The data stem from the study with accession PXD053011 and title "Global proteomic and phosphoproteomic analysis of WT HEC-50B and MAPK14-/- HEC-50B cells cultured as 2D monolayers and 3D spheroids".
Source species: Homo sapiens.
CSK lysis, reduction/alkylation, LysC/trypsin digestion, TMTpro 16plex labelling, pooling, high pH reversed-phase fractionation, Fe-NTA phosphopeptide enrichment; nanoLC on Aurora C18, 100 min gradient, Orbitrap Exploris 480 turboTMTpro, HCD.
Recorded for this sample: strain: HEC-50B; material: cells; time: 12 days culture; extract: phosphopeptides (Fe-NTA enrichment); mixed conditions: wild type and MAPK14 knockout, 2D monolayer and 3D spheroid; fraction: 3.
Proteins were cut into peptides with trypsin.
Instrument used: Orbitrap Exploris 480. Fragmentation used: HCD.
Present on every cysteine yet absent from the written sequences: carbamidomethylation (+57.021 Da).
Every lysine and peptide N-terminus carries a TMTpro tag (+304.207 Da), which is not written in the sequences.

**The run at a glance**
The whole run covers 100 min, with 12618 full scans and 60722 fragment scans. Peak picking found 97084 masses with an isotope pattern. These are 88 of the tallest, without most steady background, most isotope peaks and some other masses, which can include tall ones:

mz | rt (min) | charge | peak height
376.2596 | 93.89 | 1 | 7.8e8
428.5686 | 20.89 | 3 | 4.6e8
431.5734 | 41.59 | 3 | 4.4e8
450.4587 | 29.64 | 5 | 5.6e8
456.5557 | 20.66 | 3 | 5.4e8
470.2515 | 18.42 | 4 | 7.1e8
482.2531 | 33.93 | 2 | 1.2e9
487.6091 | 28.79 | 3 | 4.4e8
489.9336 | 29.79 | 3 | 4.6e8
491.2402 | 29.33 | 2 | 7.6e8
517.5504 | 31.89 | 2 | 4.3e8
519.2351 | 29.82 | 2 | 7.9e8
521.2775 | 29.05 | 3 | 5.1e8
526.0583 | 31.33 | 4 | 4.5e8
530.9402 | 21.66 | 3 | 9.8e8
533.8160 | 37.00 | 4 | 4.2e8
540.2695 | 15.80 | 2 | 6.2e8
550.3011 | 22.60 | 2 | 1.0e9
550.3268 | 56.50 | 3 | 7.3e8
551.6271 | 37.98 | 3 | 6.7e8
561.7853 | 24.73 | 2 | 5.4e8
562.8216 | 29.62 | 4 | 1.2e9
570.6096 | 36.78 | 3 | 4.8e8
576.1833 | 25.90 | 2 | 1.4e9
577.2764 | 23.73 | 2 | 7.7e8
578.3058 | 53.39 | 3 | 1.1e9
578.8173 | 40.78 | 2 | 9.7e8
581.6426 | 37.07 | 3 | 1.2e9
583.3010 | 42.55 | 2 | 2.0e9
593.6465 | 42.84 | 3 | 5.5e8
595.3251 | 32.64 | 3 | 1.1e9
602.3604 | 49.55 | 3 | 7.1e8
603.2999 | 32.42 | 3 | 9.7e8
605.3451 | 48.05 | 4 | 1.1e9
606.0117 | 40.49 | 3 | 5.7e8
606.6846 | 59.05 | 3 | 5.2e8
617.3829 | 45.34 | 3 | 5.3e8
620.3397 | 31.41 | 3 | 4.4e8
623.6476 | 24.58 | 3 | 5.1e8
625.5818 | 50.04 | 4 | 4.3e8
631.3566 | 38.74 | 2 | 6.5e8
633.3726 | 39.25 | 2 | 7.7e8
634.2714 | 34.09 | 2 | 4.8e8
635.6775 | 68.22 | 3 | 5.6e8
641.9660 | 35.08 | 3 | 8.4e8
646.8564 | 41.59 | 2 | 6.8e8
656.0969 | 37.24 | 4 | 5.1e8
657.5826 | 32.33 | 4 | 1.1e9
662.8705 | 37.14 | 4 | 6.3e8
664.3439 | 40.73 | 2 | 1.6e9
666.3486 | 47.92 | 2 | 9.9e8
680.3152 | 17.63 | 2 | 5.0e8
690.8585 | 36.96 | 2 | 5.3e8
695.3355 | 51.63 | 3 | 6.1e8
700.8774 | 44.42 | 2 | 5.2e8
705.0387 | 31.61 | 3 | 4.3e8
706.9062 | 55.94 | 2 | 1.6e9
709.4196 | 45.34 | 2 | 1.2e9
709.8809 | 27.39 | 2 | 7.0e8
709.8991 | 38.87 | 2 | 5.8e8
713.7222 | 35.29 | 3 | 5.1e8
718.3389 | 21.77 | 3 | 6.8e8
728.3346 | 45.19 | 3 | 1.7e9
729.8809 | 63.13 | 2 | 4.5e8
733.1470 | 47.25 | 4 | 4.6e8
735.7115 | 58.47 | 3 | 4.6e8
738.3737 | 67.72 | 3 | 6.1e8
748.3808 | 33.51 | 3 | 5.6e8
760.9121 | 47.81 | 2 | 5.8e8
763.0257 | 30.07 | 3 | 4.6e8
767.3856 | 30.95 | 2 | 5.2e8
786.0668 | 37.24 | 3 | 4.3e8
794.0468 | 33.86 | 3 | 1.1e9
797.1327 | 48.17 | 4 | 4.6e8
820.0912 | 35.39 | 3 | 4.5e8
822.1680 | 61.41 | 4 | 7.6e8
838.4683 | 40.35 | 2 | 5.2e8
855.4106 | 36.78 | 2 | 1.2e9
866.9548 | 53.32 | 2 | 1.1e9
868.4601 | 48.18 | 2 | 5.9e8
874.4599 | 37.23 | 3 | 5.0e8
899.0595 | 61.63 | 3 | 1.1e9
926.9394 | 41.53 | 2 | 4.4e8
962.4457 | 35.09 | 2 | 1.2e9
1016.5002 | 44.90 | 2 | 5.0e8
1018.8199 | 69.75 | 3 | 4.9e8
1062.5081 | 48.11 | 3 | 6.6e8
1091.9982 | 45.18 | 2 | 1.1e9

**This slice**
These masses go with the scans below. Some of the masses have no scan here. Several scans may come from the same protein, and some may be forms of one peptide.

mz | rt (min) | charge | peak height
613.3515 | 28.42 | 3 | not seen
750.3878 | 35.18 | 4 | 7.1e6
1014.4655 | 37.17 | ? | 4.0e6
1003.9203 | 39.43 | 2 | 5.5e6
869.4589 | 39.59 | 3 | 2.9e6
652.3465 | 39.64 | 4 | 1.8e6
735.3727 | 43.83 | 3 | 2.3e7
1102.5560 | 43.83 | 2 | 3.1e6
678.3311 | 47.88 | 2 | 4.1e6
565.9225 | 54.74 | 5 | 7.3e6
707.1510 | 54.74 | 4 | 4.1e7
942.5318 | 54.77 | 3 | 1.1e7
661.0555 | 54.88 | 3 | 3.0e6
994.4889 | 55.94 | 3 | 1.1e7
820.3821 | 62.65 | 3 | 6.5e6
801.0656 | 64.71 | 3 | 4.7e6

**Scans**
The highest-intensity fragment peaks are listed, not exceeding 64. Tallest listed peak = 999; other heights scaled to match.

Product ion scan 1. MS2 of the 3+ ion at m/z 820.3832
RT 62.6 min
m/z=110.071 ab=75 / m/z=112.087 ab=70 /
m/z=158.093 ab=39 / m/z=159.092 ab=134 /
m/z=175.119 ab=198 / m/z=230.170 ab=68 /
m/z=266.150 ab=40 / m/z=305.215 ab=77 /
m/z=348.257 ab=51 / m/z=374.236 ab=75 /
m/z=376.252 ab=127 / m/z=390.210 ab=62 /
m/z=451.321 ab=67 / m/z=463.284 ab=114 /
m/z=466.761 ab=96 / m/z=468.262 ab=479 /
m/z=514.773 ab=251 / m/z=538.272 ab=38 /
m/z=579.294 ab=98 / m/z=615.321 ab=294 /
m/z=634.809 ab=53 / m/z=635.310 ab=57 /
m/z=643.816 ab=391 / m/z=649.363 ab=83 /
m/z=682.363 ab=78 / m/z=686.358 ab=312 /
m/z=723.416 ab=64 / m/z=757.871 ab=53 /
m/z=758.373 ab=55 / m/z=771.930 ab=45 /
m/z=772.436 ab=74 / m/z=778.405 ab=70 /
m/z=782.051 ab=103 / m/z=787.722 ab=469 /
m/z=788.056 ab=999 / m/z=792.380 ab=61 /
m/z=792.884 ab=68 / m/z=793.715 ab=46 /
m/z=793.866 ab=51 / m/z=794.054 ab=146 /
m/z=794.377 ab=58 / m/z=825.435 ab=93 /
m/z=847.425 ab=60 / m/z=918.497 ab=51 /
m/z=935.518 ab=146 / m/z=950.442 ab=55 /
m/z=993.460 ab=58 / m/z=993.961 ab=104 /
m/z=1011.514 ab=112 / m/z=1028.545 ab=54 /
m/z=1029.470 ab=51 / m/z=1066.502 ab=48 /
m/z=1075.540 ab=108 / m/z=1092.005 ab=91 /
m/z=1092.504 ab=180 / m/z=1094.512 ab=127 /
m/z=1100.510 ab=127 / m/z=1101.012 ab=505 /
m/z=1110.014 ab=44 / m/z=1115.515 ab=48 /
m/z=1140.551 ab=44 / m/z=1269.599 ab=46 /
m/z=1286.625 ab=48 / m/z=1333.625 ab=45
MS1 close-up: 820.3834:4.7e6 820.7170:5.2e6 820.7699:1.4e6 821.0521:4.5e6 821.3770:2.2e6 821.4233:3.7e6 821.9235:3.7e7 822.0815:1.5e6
Rank 1: ASWES[Phospho]LDEEWRAPQAGSR
Est. probability: 99%
Fragment matches: 175.12 -> y1 | 390.21 -> y4 | 615.32 -> y6 | 686.36 -> y7 | 1028.55 -> y9 | 514.77 -> y9^2 | 579.29 -> y10^2 | 1286.63 -> y11 | 643.82 -> y11^2 | 757.87 -> y13^2 | 376.25 -> b1 | 463.28 -> b2 | 649.36 -> b3 | 778.41 -> b4 | 158.09 -> y1-17 | 825.44 -> y8-17 | 1011.51 -> y9-17 | 1140.55 -> y10-17 | 1269.60 -> y11-17 | 634.81 -> y11-18^2 | 792.38 -> y14-98^2 | 993.46 -> y17-98^2 | 847.43 -> b5-98 | 1075.54 -> b7-98 | 1333.63 -> b9-98 | 348.26 -> a1 | 787.72 -> precursor-98^3 | 112.09 -> immonium R-17 | 159.09 -> immonium W | 305.22 -> tag ion | 635.31 -> y11-18^2 isotope | 758.37 -> y13^2 isotope | 788.06 -> precursor-98^3 isotope | 792.88 -> y14-98^2 isotope | 993.96 -> y17-98^2 isotope

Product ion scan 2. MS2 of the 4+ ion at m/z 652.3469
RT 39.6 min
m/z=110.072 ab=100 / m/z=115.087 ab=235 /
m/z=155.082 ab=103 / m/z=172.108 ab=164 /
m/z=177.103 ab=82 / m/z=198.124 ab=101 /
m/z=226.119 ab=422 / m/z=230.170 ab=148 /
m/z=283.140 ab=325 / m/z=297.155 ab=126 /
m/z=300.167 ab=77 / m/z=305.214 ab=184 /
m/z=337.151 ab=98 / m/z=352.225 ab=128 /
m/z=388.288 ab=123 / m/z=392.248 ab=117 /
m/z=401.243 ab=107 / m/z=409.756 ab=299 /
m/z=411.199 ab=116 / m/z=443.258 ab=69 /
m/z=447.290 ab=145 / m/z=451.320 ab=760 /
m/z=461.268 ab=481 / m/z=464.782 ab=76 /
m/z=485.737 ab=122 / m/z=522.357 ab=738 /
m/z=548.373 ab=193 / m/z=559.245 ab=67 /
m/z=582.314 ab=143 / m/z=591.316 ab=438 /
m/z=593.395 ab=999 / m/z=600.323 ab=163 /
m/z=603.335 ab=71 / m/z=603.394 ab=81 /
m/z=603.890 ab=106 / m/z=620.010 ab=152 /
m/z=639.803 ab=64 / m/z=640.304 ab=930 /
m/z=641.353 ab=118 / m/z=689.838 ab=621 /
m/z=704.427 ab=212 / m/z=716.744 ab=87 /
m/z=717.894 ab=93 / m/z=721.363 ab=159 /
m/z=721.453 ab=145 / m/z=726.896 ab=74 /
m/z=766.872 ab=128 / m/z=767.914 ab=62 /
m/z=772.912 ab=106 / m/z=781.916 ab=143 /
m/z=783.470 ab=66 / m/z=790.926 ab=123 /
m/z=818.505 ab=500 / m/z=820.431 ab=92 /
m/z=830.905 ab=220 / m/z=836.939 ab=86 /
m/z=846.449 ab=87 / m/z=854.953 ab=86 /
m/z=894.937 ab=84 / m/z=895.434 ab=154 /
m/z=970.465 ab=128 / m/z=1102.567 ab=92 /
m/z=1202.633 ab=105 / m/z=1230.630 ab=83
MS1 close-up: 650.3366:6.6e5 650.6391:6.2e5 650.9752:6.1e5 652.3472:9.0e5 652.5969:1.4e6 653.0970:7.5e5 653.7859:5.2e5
Rank 1: SS[Phospho]PSARPPDVPGQQPQAAK
Est. probability: 95%
Fragment matches: 451.32 -> y1 | 522.36 -> y2 | 593.40 -> y3 | 721.45 -> y4 | 818.51 -> y5 | 409.76 -> y5^2 | 392.25 -> b1 | 559.25 -> b2 | 970.47 -> b6 | 485.74 -> b6^2 | 640.30 -> b9^2 | 689.84 -> b10^2 | 766.87 -> b12^2 | 830.91 -> b13^2 | 894.94 -> b14^2 | 704.43 -> y4-17 | 401.24 -> y5-17^2 | 461.27 -> b2-98 | 591.32 -> b9-98^2 | 717.89 -> b12-98^2 | 781.92 -> b13-98^2 | 155.08 -> internal PG | 198.12 -> internal QP-28 | 226.12 -> internal QP | 283.14 -> internal PGQ | 297.16 -> internal PQA | 411.20 -> internal PGQQ | 305.21 -> tag ion | 895.43 -> b14^2 isotope

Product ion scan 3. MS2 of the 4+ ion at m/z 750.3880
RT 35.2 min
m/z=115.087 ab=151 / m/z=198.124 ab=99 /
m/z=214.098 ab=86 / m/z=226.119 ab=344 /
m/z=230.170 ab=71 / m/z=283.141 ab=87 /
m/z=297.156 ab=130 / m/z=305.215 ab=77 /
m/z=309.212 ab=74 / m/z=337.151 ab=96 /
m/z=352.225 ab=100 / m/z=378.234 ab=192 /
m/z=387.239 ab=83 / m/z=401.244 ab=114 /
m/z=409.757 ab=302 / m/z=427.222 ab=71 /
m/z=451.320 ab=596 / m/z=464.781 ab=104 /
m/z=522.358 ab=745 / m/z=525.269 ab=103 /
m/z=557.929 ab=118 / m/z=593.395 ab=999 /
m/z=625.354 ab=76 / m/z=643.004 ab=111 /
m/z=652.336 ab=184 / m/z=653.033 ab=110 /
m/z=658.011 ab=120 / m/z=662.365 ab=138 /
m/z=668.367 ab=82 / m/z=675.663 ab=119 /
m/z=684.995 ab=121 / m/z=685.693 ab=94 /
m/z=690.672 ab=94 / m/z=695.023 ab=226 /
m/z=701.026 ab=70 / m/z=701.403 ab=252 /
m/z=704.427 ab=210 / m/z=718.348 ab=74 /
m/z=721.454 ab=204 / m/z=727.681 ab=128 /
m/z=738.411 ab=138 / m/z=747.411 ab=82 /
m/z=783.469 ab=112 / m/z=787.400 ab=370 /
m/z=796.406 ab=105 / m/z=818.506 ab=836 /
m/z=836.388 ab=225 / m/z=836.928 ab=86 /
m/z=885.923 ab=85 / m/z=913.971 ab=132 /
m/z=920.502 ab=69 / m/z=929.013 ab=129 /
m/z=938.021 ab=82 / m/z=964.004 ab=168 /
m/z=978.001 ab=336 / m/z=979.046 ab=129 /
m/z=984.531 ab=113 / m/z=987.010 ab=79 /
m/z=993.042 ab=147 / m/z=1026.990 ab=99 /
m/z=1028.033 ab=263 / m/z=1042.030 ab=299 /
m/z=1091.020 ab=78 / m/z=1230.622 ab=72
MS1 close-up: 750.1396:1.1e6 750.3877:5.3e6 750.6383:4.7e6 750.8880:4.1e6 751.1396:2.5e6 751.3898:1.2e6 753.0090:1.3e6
Relative to scan 2, the neutral mass is about 392.16 Da heavier. Shared peaks include that scan's y1, y2, y3, y4, y5 and y5^2. Moved by the same mass, divided by the ion's charge: scan 2's b9^2 to 836.39 (b11^2 here), b10^2 to 885.92 (b12^2 here), b13^2 to 1026.99 (b15^2 here), b14^2 to 1091.02 (b16^2 here).
Rank 1: RRS[Phospho]S[Phospho]PSARPPDVPGQQPQAAK
Est. probability: 50%
Competing matches: RRSS[Phospho]PS[Phospho]ARPPDVPGQQPQAAK [35%]; RRS[Phospho]SPS[Phospho]ARPPDVPGQQPQAAK [10%]
Positional isomers that this scan does not fully resolve.
Fragment matches (best match): 451.32 -> y1 | 522.36 -> y2 | 593.40 -> y3 | 721.45 -> y4 | 818.51 -> y5 | 409.76 -> y5^2 | 309.21 -> b2^2 | 836.39 -> b11^2 | 557.93 -> b11^3 | 885.92 -> b12^2 | 1026.99 -> b15^2 | 685.00 -> b15^3 | 1091.02 -> b16^2 | 727.68 -> b16^3 | 704.43 -> y4-17 | 401.24 -> y5-17^2 | 427.22 -> b4-98^2 | 787.40 -> b11-98^2 | 836.93 -> b12-98^2 | 913.97 -> b14-98^2 | 978.00 -> b15-98^2 | 1042.03 -> b16-98^2 | 198.12 -> internal QP-28 | 226.12 -> internal QP | 283.14 -> internal PGQ | 297.16 -> internal PQA | 305.22 -> tag ion

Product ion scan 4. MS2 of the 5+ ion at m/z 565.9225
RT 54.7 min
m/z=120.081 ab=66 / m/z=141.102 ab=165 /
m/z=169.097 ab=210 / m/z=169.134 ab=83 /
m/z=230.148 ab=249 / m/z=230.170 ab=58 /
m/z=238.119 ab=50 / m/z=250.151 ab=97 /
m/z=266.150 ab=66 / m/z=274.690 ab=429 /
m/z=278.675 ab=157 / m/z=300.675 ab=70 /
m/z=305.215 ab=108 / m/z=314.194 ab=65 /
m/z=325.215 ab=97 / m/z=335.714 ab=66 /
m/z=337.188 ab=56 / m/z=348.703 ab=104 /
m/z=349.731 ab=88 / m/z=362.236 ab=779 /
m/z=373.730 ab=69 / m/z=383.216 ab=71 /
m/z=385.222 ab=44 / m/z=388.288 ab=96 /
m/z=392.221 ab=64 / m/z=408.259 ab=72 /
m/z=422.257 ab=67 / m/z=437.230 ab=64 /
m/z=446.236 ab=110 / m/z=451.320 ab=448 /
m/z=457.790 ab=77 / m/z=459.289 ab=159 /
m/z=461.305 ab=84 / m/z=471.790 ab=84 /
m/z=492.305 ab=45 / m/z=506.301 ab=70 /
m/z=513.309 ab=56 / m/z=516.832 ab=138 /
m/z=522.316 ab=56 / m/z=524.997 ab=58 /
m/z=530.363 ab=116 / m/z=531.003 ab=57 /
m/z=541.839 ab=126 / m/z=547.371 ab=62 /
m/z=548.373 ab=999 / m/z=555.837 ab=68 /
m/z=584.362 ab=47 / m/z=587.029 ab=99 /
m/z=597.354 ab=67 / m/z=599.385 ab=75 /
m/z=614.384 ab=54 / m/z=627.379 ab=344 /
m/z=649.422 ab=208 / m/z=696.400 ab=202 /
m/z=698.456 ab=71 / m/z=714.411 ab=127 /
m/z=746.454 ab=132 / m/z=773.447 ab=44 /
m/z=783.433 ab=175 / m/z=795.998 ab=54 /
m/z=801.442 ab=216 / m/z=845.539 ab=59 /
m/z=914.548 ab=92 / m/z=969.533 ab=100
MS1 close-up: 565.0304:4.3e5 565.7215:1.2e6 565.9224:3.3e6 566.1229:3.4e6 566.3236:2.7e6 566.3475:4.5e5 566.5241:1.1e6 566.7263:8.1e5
Rank 1: GPPASSPAPAPKFS[Phospho]PVTPK
Est. probability: 99%
Fragment matches: 451.32 -> y1 | 548.37 -> y2 | 274.69 -> y2^2 | 649.42 -> y3 | 325.22 -> y3^2 | 845.54 -> y5 | 362.24 -> b1 | 459.29 -> b2 | 627.38 -> b4 | 714.41 -> b5 | 801.44 -> b6 | 969.53 -> b8 | 530.36 -> y2-18 | 457.79 -> y6-98^2 | 796.00 -> y9-98^2 | 696.40 -> b5-18 | 783.43 -> b6-18 | 599.39 -> a4 | 773.45 -> a6 | 141.10 -> internal PA-28 | 169.10 -> internal PA | 266.15 -> internal PPA | 337.19 -> internal PAPA | 698.46 -> internal PAPK | 120.08 -> immonium F | 305.22 -> tag ion

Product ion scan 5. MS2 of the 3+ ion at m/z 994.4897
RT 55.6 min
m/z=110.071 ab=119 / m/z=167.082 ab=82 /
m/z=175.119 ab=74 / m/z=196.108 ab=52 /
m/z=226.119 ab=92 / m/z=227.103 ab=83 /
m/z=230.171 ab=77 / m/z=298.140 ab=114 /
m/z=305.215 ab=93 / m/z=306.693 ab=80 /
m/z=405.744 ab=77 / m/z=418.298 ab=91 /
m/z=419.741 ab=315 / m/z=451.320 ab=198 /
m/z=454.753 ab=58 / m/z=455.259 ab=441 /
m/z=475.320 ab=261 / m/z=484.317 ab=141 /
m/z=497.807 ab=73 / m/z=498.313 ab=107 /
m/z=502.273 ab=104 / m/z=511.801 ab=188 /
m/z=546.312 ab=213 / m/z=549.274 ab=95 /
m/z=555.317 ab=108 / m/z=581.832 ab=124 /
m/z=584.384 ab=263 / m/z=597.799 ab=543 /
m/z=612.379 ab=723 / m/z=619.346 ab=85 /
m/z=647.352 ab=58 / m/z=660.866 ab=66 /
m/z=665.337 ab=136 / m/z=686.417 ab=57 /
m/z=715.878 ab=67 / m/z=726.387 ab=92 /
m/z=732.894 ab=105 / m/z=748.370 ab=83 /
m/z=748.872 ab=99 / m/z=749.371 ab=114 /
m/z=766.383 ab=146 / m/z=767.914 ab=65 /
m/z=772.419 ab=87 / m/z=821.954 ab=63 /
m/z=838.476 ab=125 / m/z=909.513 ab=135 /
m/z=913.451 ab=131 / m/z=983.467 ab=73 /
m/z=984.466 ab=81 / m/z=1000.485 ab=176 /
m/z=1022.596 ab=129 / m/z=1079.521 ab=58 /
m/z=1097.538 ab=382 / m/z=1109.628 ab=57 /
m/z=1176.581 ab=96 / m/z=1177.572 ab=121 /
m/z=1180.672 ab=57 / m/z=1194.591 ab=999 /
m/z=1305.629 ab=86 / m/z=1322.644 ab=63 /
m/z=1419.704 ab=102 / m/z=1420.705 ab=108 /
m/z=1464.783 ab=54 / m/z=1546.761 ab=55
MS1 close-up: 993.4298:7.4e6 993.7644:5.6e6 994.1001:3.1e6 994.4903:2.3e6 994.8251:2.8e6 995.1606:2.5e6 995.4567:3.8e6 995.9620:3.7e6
Rank 1: LGHPEALSAGT[Phospho]GSPQPPSFTYAQQR
Est. probability: 60%
Competing matches: LGHPEALSAGTGS[Phospho]PQPPSFTYAQQR [40%]
Positional isomers that this scan does not fully resolve.
Fragment matches (best match): 175.12 -> y1 | 502.27 -> y4 | 665.34 -> y5 | 766.38 -> y6 | 913.45 -> y7 | 1000.49 -> y8 | 1097.54 -> y9 | 549.27 -> y9^2 | 1194.59 -> y10 | 597.80 -> y10^2 | 1322.64 -> y11 | 1419.70 -> y12 | 418.30 -> b1 | 475.32 -> b2 | 612.38 -> b3 | 306.69 -> b3^2 | 838.48 -> b5 | 419.74 -> b5^2 | 909.51 -> b6 | 455.26 -> b6^2 | 1022.60 -> b7 | 511.80 -> b7^2 | 1109.63 -> b8 | 555.32 -> b8^2 | 1180.67 -> b9 | 619.35 -> b10^2 | 748.37 -> y6-18 | 983.47 -> y8-17 | 1079.52 -> y9-18 | 1176.58 -> y10-18 | 1177.57 -> y10-17 | 1305.63 -> y11-17 | 546.31 -> b8-18^2 | 581.83 -> b9-18^2 | 660.87 -> b11-98^2 | 1464.78 -> b13-98 | 732.89 -> b13-98^2 | 584.38 -> a3 | 226.12 -> internal PQ | 227.10 -> internal PE | 298.14 -> internal PEA | 110.07 -> immonium H | 305.22 -> tag ion | 984.47 -> y8-17 isotope | 1420.71 -> y12 isotope

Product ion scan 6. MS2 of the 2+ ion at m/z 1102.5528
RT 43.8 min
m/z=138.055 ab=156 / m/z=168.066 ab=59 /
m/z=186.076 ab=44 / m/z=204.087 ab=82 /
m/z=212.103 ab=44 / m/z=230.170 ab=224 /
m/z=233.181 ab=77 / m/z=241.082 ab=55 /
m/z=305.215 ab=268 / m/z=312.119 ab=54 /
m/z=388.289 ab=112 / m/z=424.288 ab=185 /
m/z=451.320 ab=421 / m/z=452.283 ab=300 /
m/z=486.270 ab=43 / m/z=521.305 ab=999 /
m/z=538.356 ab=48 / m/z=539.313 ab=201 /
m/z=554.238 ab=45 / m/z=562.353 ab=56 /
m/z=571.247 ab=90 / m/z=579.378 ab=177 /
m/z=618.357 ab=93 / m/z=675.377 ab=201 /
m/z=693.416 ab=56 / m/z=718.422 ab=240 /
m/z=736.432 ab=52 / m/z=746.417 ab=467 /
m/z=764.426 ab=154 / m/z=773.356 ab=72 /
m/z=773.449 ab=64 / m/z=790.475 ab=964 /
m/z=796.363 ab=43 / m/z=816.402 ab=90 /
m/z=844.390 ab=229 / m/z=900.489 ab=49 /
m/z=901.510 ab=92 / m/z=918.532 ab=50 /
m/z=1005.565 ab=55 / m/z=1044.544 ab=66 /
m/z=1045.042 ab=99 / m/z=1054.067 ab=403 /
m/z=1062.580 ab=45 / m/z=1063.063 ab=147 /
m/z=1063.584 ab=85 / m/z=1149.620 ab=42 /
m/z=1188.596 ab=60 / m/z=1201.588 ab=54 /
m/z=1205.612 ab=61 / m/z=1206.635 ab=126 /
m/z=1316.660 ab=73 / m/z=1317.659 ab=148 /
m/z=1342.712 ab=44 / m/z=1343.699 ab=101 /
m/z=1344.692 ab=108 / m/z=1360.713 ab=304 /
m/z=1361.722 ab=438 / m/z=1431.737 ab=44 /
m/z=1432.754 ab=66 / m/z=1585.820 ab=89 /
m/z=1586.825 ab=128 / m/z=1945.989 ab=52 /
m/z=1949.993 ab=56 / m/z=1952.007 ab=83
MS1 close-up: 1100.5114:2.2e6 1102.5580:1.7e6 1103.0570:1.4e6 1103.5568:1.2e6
Rank 1: FS[Phospho]PGAPGGSGSQPNQK
Est. probability: 99%
Fragment matches: 451.32 -> y1 | 579.38 -> y2 | 693.42 -> y3 | 790.48 -> y4 | 918.53 -> y5 | 1005.57 -> y6 | 1062.58 -> y7 | 1149.62 -> y8 | 1206.64 -> y9 | 1360.71 -> y11 | 1431.74 -> y12 | 1585.82 -> y14 | 452.28 -> b1 | 773.36 -> b4 | 844.39 -> b5 | 562.35 -> y2-17 | 773.45 -> y4-17 | 901.51 -> y5-17 | 1342.71 -> y11-18 | 1343.70 -> y11-17 | 521.31 -> b2-98 | 618.36 -> b3-98 | 675.38 -> b4-98 | 746.42 -> b5-98 | 900.49 -> b7-98 | 1044.54 -> b9-98 | 1188.60 -> b11-98 | 1316.66 -> b12-98 | 424.29 -> a1 | 816.40 -> a5 | 212.10 -> internal PN | 305.22 -> tag ion | 1344.69 -> y11-17 isotope | 1361.72 -> y11 isotope | 1586.83 -> y14 isotope

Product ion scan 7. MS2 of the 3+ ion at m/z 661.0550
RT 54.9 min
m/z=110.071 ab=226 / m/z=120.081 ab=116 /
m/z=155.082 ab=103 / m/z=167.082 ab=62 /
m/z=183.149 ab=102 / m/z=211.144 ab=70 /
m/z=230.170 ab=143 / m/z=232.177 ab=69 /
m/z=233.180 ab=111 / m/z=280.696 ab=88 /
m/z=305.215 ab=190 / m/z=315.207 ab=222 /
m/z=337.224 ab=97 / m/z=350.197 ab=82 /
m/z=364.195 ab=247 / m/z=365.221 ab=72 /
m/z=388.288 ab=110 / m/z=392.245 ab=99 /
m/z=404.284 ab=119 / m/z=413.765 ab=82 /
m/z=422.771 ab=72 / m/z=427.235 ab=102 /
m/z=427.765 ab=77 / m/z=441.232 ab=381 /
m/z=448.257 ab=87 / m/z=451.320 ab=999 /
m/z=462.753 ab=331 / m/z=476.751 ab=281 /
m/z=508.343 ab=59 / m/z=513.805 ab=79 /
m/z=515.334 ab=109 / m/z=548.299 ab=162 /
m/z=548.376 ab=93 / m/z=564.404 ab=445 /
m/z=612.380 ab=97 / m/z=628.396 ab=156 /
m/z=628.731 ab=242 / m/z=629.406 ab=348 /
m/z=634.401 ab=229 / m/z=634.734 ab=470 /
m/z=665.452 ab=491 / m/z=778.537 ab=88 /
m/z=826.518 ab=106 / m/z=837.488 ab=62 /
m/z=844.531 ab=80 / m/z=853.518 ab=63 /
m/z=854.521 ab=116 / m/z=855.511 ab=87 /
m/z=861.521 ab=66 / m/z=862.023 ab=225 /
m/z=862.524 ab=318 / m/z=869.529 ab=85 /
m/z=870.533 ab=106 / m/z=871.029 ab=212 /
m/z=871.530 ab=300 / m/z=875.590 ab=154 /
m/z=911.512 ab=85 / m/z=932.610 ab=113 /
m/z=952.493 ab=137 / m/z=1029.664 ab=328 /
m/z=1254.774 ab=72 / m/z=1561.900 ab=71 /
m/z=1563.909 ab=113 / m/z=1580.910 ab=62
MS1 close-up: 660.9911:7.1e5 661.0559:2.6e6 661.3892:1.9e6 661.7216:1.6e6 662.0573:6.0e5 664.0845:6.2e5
Rank 1: VRS[Phospho]PGAPGPLTLK
Est. probability: 99%
Fragment matches: 451.32 -> y1 | 564.40 -> y2 | 665.45 -> y3 | 778.54 -> y4 | 875.59 -> y5 | 932.61 -> y6 | 1029.66 -> y7 | 515.33 -> y7^2 | 1254.77 -> y10 | 404.28 -> b1 | 280.70 -> b2^2 | 364.20 -> b3^2 | 441.23 -> b5^2 | 952.49 -> b6 | 476.75 -> b6^2 | 629.41 -> b3-98 | 315.21 -> b3-98^2 | 392.25 -> b5-98^2 | 854.52 -> b6-98 | 427.77 -> b6-98^2 | 628.40 -> precursor-98^3 | 155.08 -> internal PG | 183.15 -> internal PL-28 | 211.14 -> internal PL | 365.22 -> internal PGPL | 305.22 -> tag ion | 628.73 -> precursor-98^3 isotope

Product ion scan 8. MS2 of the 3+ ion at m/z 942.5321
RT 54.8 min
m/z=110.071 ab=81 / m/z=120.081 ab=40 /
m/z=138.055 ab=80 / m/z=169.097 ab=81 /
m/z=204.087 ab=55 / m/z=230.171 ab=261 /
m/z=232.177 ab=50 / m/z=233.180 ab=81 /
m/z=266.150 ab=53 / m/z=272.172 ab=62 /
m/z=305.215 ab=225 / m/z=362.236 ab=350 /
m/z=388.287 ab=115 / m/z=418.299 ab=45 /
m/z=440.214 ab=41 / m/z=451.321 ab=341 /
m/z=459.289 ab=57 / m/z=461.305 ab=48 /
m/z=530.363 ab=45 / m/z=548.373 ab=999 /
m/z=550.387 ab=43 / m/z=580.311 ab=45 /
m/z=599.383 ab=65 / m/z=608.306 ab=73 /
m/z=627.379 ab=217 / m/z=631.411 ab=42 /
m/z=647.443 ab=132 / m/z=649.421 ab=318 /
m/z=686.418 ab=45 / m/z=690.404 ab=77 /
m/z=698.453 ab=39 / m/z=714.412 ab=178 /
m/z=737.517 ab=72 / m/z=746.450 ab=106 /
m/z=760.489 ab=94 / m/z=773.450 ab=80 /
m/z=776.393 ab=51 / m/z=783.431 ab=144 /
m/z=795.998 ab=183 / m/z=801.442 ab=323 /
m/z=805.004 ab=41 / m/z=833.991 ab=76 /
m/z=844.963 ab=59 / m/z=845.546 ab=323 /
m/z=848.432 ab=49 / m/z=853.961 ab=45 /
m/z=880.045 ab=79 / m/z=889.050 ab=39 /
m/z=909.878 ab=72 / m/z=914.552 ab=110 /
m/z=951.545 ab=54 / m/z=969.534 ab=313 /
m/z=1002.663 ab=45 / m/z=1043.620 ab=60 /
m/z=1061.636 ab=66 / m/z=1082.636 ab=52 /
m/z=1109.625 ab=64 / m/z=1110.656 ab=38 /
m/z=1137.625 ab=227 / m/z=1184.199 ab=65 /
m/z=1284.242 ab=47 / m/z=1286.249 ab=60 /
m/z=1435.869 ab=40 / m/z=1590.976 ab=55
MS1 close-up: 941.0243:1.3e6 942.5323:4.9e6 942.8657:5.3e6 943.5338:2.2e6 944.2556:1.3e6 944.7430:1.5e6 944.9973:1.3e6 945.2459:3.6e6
The same neutral mass as scan 4, in a different charge state and at about the same time. The peaks in common include that scan's b4, b5, b6, b8, y1, y2, y3 and y5.
Rank 1: GPPASSPAPAPKFS[Phospho]PVTPK
Est. probability: 99%
Fragment matches: 451.32 -> y1 | 548.37 -> y2 | 649.42 -> y3 | 845.55 -> y5 | 580.31 -> y7^2 | 362.24 -> b1 | 459.29 -> b2 | 627.38 -> b4 | 714.41 -> b5 | 801.44 -> b6 | 969.53 -> b8 | 1137.63 -> b10 | 833.99 -> b12^2 | 530.36 -> y2-18 | 631.41 -> y3-18 | 1061.64 -> y7-98 | 1590.98 -> y9-98 | 796.00 -> y9-98^2 | 880.05 -> y11-98^2 | 783.43 -> b6-18 | 599.38 -> a4 | 686.42 -> a5 | 773.45 -> a6 | 1109.63 -> a10 | 909.88 -> precursor-98^3 | 169.10 -> internal PA | 266.15 -> internal PPA | 440.21 -> internal PPASS | 698.45 -> internal PAPK | 120.08 -> immonium F | 305.22 -> tag ion

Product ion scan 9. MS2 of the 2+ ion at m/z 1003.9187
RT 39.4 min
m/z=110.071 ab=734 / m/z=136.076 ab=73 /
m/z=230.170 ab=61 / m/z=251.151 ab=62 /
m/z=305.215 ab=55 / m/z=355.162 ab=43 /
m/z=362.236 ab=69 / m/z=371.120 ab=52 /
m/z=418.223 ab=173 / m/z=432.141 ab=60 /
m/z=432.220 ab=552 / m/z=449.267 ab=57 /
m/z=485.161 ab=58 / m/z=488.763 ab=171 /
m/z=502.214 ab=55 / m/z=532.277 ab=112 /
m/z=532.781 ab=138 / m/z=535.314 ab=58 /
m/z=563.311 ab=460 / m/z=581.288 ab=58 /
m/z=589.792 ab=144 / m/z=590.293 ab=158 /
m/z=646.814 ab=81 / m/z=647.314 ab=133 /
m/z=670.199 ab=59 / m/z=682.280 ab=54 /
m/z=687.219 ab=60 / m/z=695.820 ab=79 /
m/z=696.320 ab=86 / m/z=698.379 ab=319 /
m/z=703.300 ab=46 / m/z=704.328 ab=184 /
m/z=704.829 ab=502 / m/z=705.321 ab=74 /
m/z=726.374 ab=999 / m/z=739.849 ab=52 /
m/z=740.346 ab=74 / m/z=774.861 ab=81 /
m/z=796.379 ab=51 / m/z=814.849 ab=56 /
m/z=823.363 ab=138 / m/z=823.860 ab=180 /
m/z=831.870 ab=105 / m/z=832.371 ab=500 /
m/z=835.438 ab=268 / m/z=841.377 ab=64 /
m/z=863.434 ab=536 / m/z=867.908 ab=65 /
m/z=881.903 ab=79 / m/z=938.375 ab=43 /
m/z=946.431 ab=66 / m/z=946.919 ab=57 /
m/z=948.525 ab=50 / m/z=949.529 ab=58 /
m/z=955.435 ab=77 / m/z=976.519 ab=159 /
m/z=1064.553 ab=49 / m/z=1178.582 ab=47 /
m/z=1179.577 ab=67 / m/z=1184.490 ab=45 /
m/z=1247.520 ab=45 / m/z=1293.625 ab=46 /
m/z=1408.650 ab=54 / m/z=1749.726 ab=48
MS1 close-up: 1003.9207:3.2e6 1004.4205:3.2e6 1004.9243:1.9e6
Rank 1: GSNYHLSDNDAS[Phospho]DVE
Est. probability: 99%
Fragment matches: 362.24 -> b1 | 449.27 -> b2 | 563.31 -> b3 | 726.37 -> b4 | 863.43 -> b5 | 976.52 -> b6 | 532.28 -> b7^2 | 1178.58 -> b8 | 589.79 -> b8^2 | 646.81 -> b9^2 | 704.33 -> b10^2 | 739.85 -> b11^2 | 502.21 -> y5-98 | 695.82 -> b10-17^2 | 831.87 -> b13-98^2 | 535.31 -> a3 | 698.38 -> a4 | 835.44 -> a5 | 948.53 -> a6 | 251.15 -> internal HL | 110.07 -> immonium H | 136.08 -> immonium Y | 305.22 -> tag ion | 532.78 -> b7^2 isotope | 590.29 -> b8^2 isotope | 696.32 -> b10-17^2 isotope | 740.35 -> b11^2 isotope | 949.53 -> a6 isotope | 1179.58 -> b8 isotope

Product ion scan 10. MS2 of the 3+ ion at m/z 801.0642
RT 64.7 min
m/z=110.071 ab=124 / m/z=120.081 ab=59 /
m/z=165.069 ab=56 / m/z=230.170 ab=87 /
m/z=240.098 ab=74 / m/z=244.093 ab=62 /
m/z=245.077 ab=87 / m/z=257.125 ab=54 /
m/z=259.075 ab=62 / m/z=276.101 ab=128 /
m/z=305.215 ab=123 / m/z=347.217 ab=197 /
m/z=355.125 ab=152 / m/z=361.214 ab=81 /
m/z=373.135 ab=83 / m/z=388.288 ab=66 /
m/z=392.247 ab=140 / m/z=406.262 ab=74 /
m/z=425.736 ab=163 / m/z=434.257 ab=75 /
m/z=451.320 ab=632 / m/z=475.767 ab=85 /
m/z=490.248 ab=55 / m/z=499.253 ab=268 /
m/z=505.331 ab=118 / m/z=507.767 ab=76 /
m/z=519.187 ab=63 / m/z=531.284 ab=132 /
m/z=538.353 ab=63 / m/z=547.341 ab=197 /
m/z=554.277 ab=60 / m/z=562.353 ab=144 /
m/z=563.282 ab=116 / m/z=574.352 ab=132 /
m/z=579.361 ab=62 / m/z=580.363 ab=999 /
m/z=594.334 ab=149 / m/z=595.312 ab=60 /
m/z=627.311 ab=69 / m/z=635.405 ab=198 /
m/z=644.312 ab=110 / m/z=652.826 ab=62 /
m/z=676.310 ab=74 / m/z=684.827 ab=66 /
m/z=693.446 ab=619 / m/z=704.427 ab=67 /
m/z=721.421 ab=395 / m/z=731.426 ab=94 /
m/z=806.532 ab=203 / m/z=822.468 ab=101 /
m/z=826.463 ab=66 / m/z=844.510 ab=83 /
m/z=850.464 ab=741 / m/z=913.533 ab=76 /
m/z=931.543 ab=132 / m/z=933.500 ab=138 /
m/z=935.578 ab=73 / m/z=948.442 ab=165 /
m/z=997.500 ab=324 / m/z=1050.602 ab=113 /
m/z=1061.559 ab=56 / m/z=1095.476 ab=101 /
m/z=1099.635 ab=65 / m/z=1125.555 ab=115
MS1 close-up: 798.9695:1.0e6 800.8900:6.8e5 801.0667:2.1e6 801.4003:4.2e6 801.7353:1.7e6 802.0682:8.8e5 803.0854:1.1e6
Rank 1: SLS[Phospho]FEM[Oxidation]QQDELIEK
Est. probability: 99%
Fragment matches: 451.32 -> y1 | 580.36 -> y2 | 693.45 -> y3 | 806.53 -> y4 | 935.58 -> y5 | 1050.60 -> y6 | 392.25 -> b1 | 505.33 -> b2 | 948.44 -> b5 | 1095.48 -> b6 | 562.35 -> y2-18 | 574.35 -> b3-98 | 721.42 -> b4-98 | 850.46 -> b5-98 | 997.50 -> b6-98 | 1125.56 -> b7-98 | 244.09 -> internal QD | 245.08 -> internal DE | 257.13 -> internal QQ | 276.10 -> internal M[Oxidation]Q | 355.13 -> internal QDE-18 | 373.14 -> internal QDE | 519.19 -> internal M[Oxidation]QQD | 120.08 -> immonium F | 305.22 -> tag ion

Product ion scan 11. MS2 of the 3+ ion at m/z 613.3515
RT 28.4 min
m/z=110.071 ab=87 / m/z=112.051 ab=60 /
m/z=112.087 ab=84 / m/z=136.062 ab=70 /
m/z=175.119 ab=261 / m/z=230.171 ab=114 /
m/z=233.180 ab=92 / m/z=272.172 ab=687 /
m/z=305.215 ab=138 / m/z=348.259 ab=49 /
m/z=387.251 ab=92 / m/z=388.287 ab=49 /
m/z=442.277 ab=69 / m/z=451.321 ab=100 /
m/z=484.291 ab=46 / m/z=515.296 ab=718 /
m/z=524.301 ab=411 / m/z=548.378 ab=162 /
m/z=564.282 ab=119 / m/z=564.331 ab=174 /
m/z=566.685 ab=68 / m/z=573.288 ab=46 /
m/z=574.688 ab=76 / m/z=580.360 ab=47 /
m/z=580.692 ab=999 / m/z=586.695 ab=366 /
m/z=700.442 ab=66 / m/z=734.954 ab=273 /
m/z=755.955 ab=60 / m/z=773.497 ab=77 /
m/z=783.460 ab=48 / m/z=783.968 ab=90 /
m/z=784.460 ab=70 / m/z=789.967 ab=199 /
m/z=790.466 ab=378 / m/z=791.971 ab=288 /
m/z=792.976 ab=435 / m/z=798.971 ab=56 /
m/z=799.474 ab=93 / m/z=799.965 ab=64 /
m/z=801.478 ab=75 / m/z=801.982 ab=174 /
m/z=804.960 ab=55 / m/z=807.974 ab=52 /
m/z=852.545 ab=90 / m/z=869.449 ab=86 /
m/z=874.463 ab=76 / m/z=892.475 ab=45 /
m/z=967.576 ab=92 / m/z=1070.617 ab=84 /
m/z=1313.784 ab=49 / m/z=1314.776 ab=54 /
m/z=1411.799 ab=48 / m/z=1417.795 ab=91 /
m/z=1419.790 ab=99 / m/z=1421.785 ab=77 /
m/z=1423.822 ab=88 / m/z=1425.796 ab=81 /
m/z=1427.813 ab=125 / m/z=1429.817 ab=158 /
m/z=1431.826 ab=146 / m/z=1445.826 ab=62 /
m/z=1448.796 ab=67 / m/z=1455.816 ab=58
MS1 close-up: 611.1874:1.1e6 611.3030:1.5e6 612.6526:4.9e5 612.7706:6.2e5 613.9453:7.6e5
Rank 1: KDDKS[Phospho]PR
Est. probability: 99%
Fragment matches: 175.12 -> y1 | 272.17 -> y2 | 852.55 -> b2 | 967.58 -> b3 | 484.29 -> b3^2 | 700.44 -> b4^2 | 773.50 -> y4-98 | 387.25 -> y4-98^2 | 734.95 -> b5-98^2 | 580.69 -> precursor-98^3 | 112.09 -> immonium R-17 | 305.22 -> tag ion

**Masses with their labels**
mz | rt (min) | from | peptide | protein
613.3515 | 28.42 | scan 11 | KDDKS[Phospho]PR | ZFP91
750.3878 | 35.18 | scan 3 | RRS[Phospho]S[Phospho]PSARPPDVPGQQPQAAK (site uncertain) | ZFP91
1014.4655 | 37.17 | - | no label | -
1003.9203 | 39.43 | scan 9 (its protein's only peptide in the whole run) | GSNYHLSDNDAS[Phospho]DVE | SLC2A13 (rests on one peptide)
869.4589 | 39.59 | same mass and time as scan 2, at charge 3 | SS[Phospho]PSARPPDVPGQQPQAAK | ZFP91
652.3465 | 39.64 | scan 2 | SS[Phospho]PSARPPDVPGQQPQAAK | ZFP91
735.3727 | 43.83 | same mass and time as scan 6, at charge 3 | FS[Phospho]PGAPGGSGSQPNQK | ZYX
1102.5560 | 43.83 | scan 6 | FS[Phospho]PGAPGGSGSQPNQK | ZYX
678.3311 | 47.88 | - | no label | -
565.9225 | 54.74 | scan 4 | GPPASSPAPAPKFS[Phospho]PVTPK | ZYX
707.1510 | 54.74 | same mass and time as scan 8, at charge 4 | GPPASSPAPAPKFS[Phospho]PVTPK | ZYX
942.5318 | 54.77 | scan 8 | GPPASSPAPAPKFS[Phospho]PVTPK | ZYX
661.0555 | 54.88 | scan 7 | VRS[Phospho]PGAPGPLTLK | ZYX
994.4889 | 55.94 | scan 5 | LGHPEALSAGT[Phospho]GSPQPPSFTYAQQR (site uncertain) | ZYX
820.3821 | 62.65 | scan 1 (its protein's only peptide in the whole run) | ASWES[Phospho]LDEEWRAPQAGSR | CDC42EP1 (rests on one peptide)
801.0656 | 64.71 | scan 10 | SLS[Phospho]FEM[Oxidation]QQDELIEK | IVNS1ABP

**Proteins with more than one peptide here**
- Scans 2, 3 and 11: 3 peptides of E3 ubiquitin-protein ligase ZFP91 (ZFP91, Q96JP5). These scans cover residues 80-100 and 292-298 of its 570 residues.
- Scans 4, 5, 6, 7 and 8: 4 peptides of Zyxin (ZYX, Q15942). These scans cover residues 254-272, 280-320 and 342-354 of its 572 residues.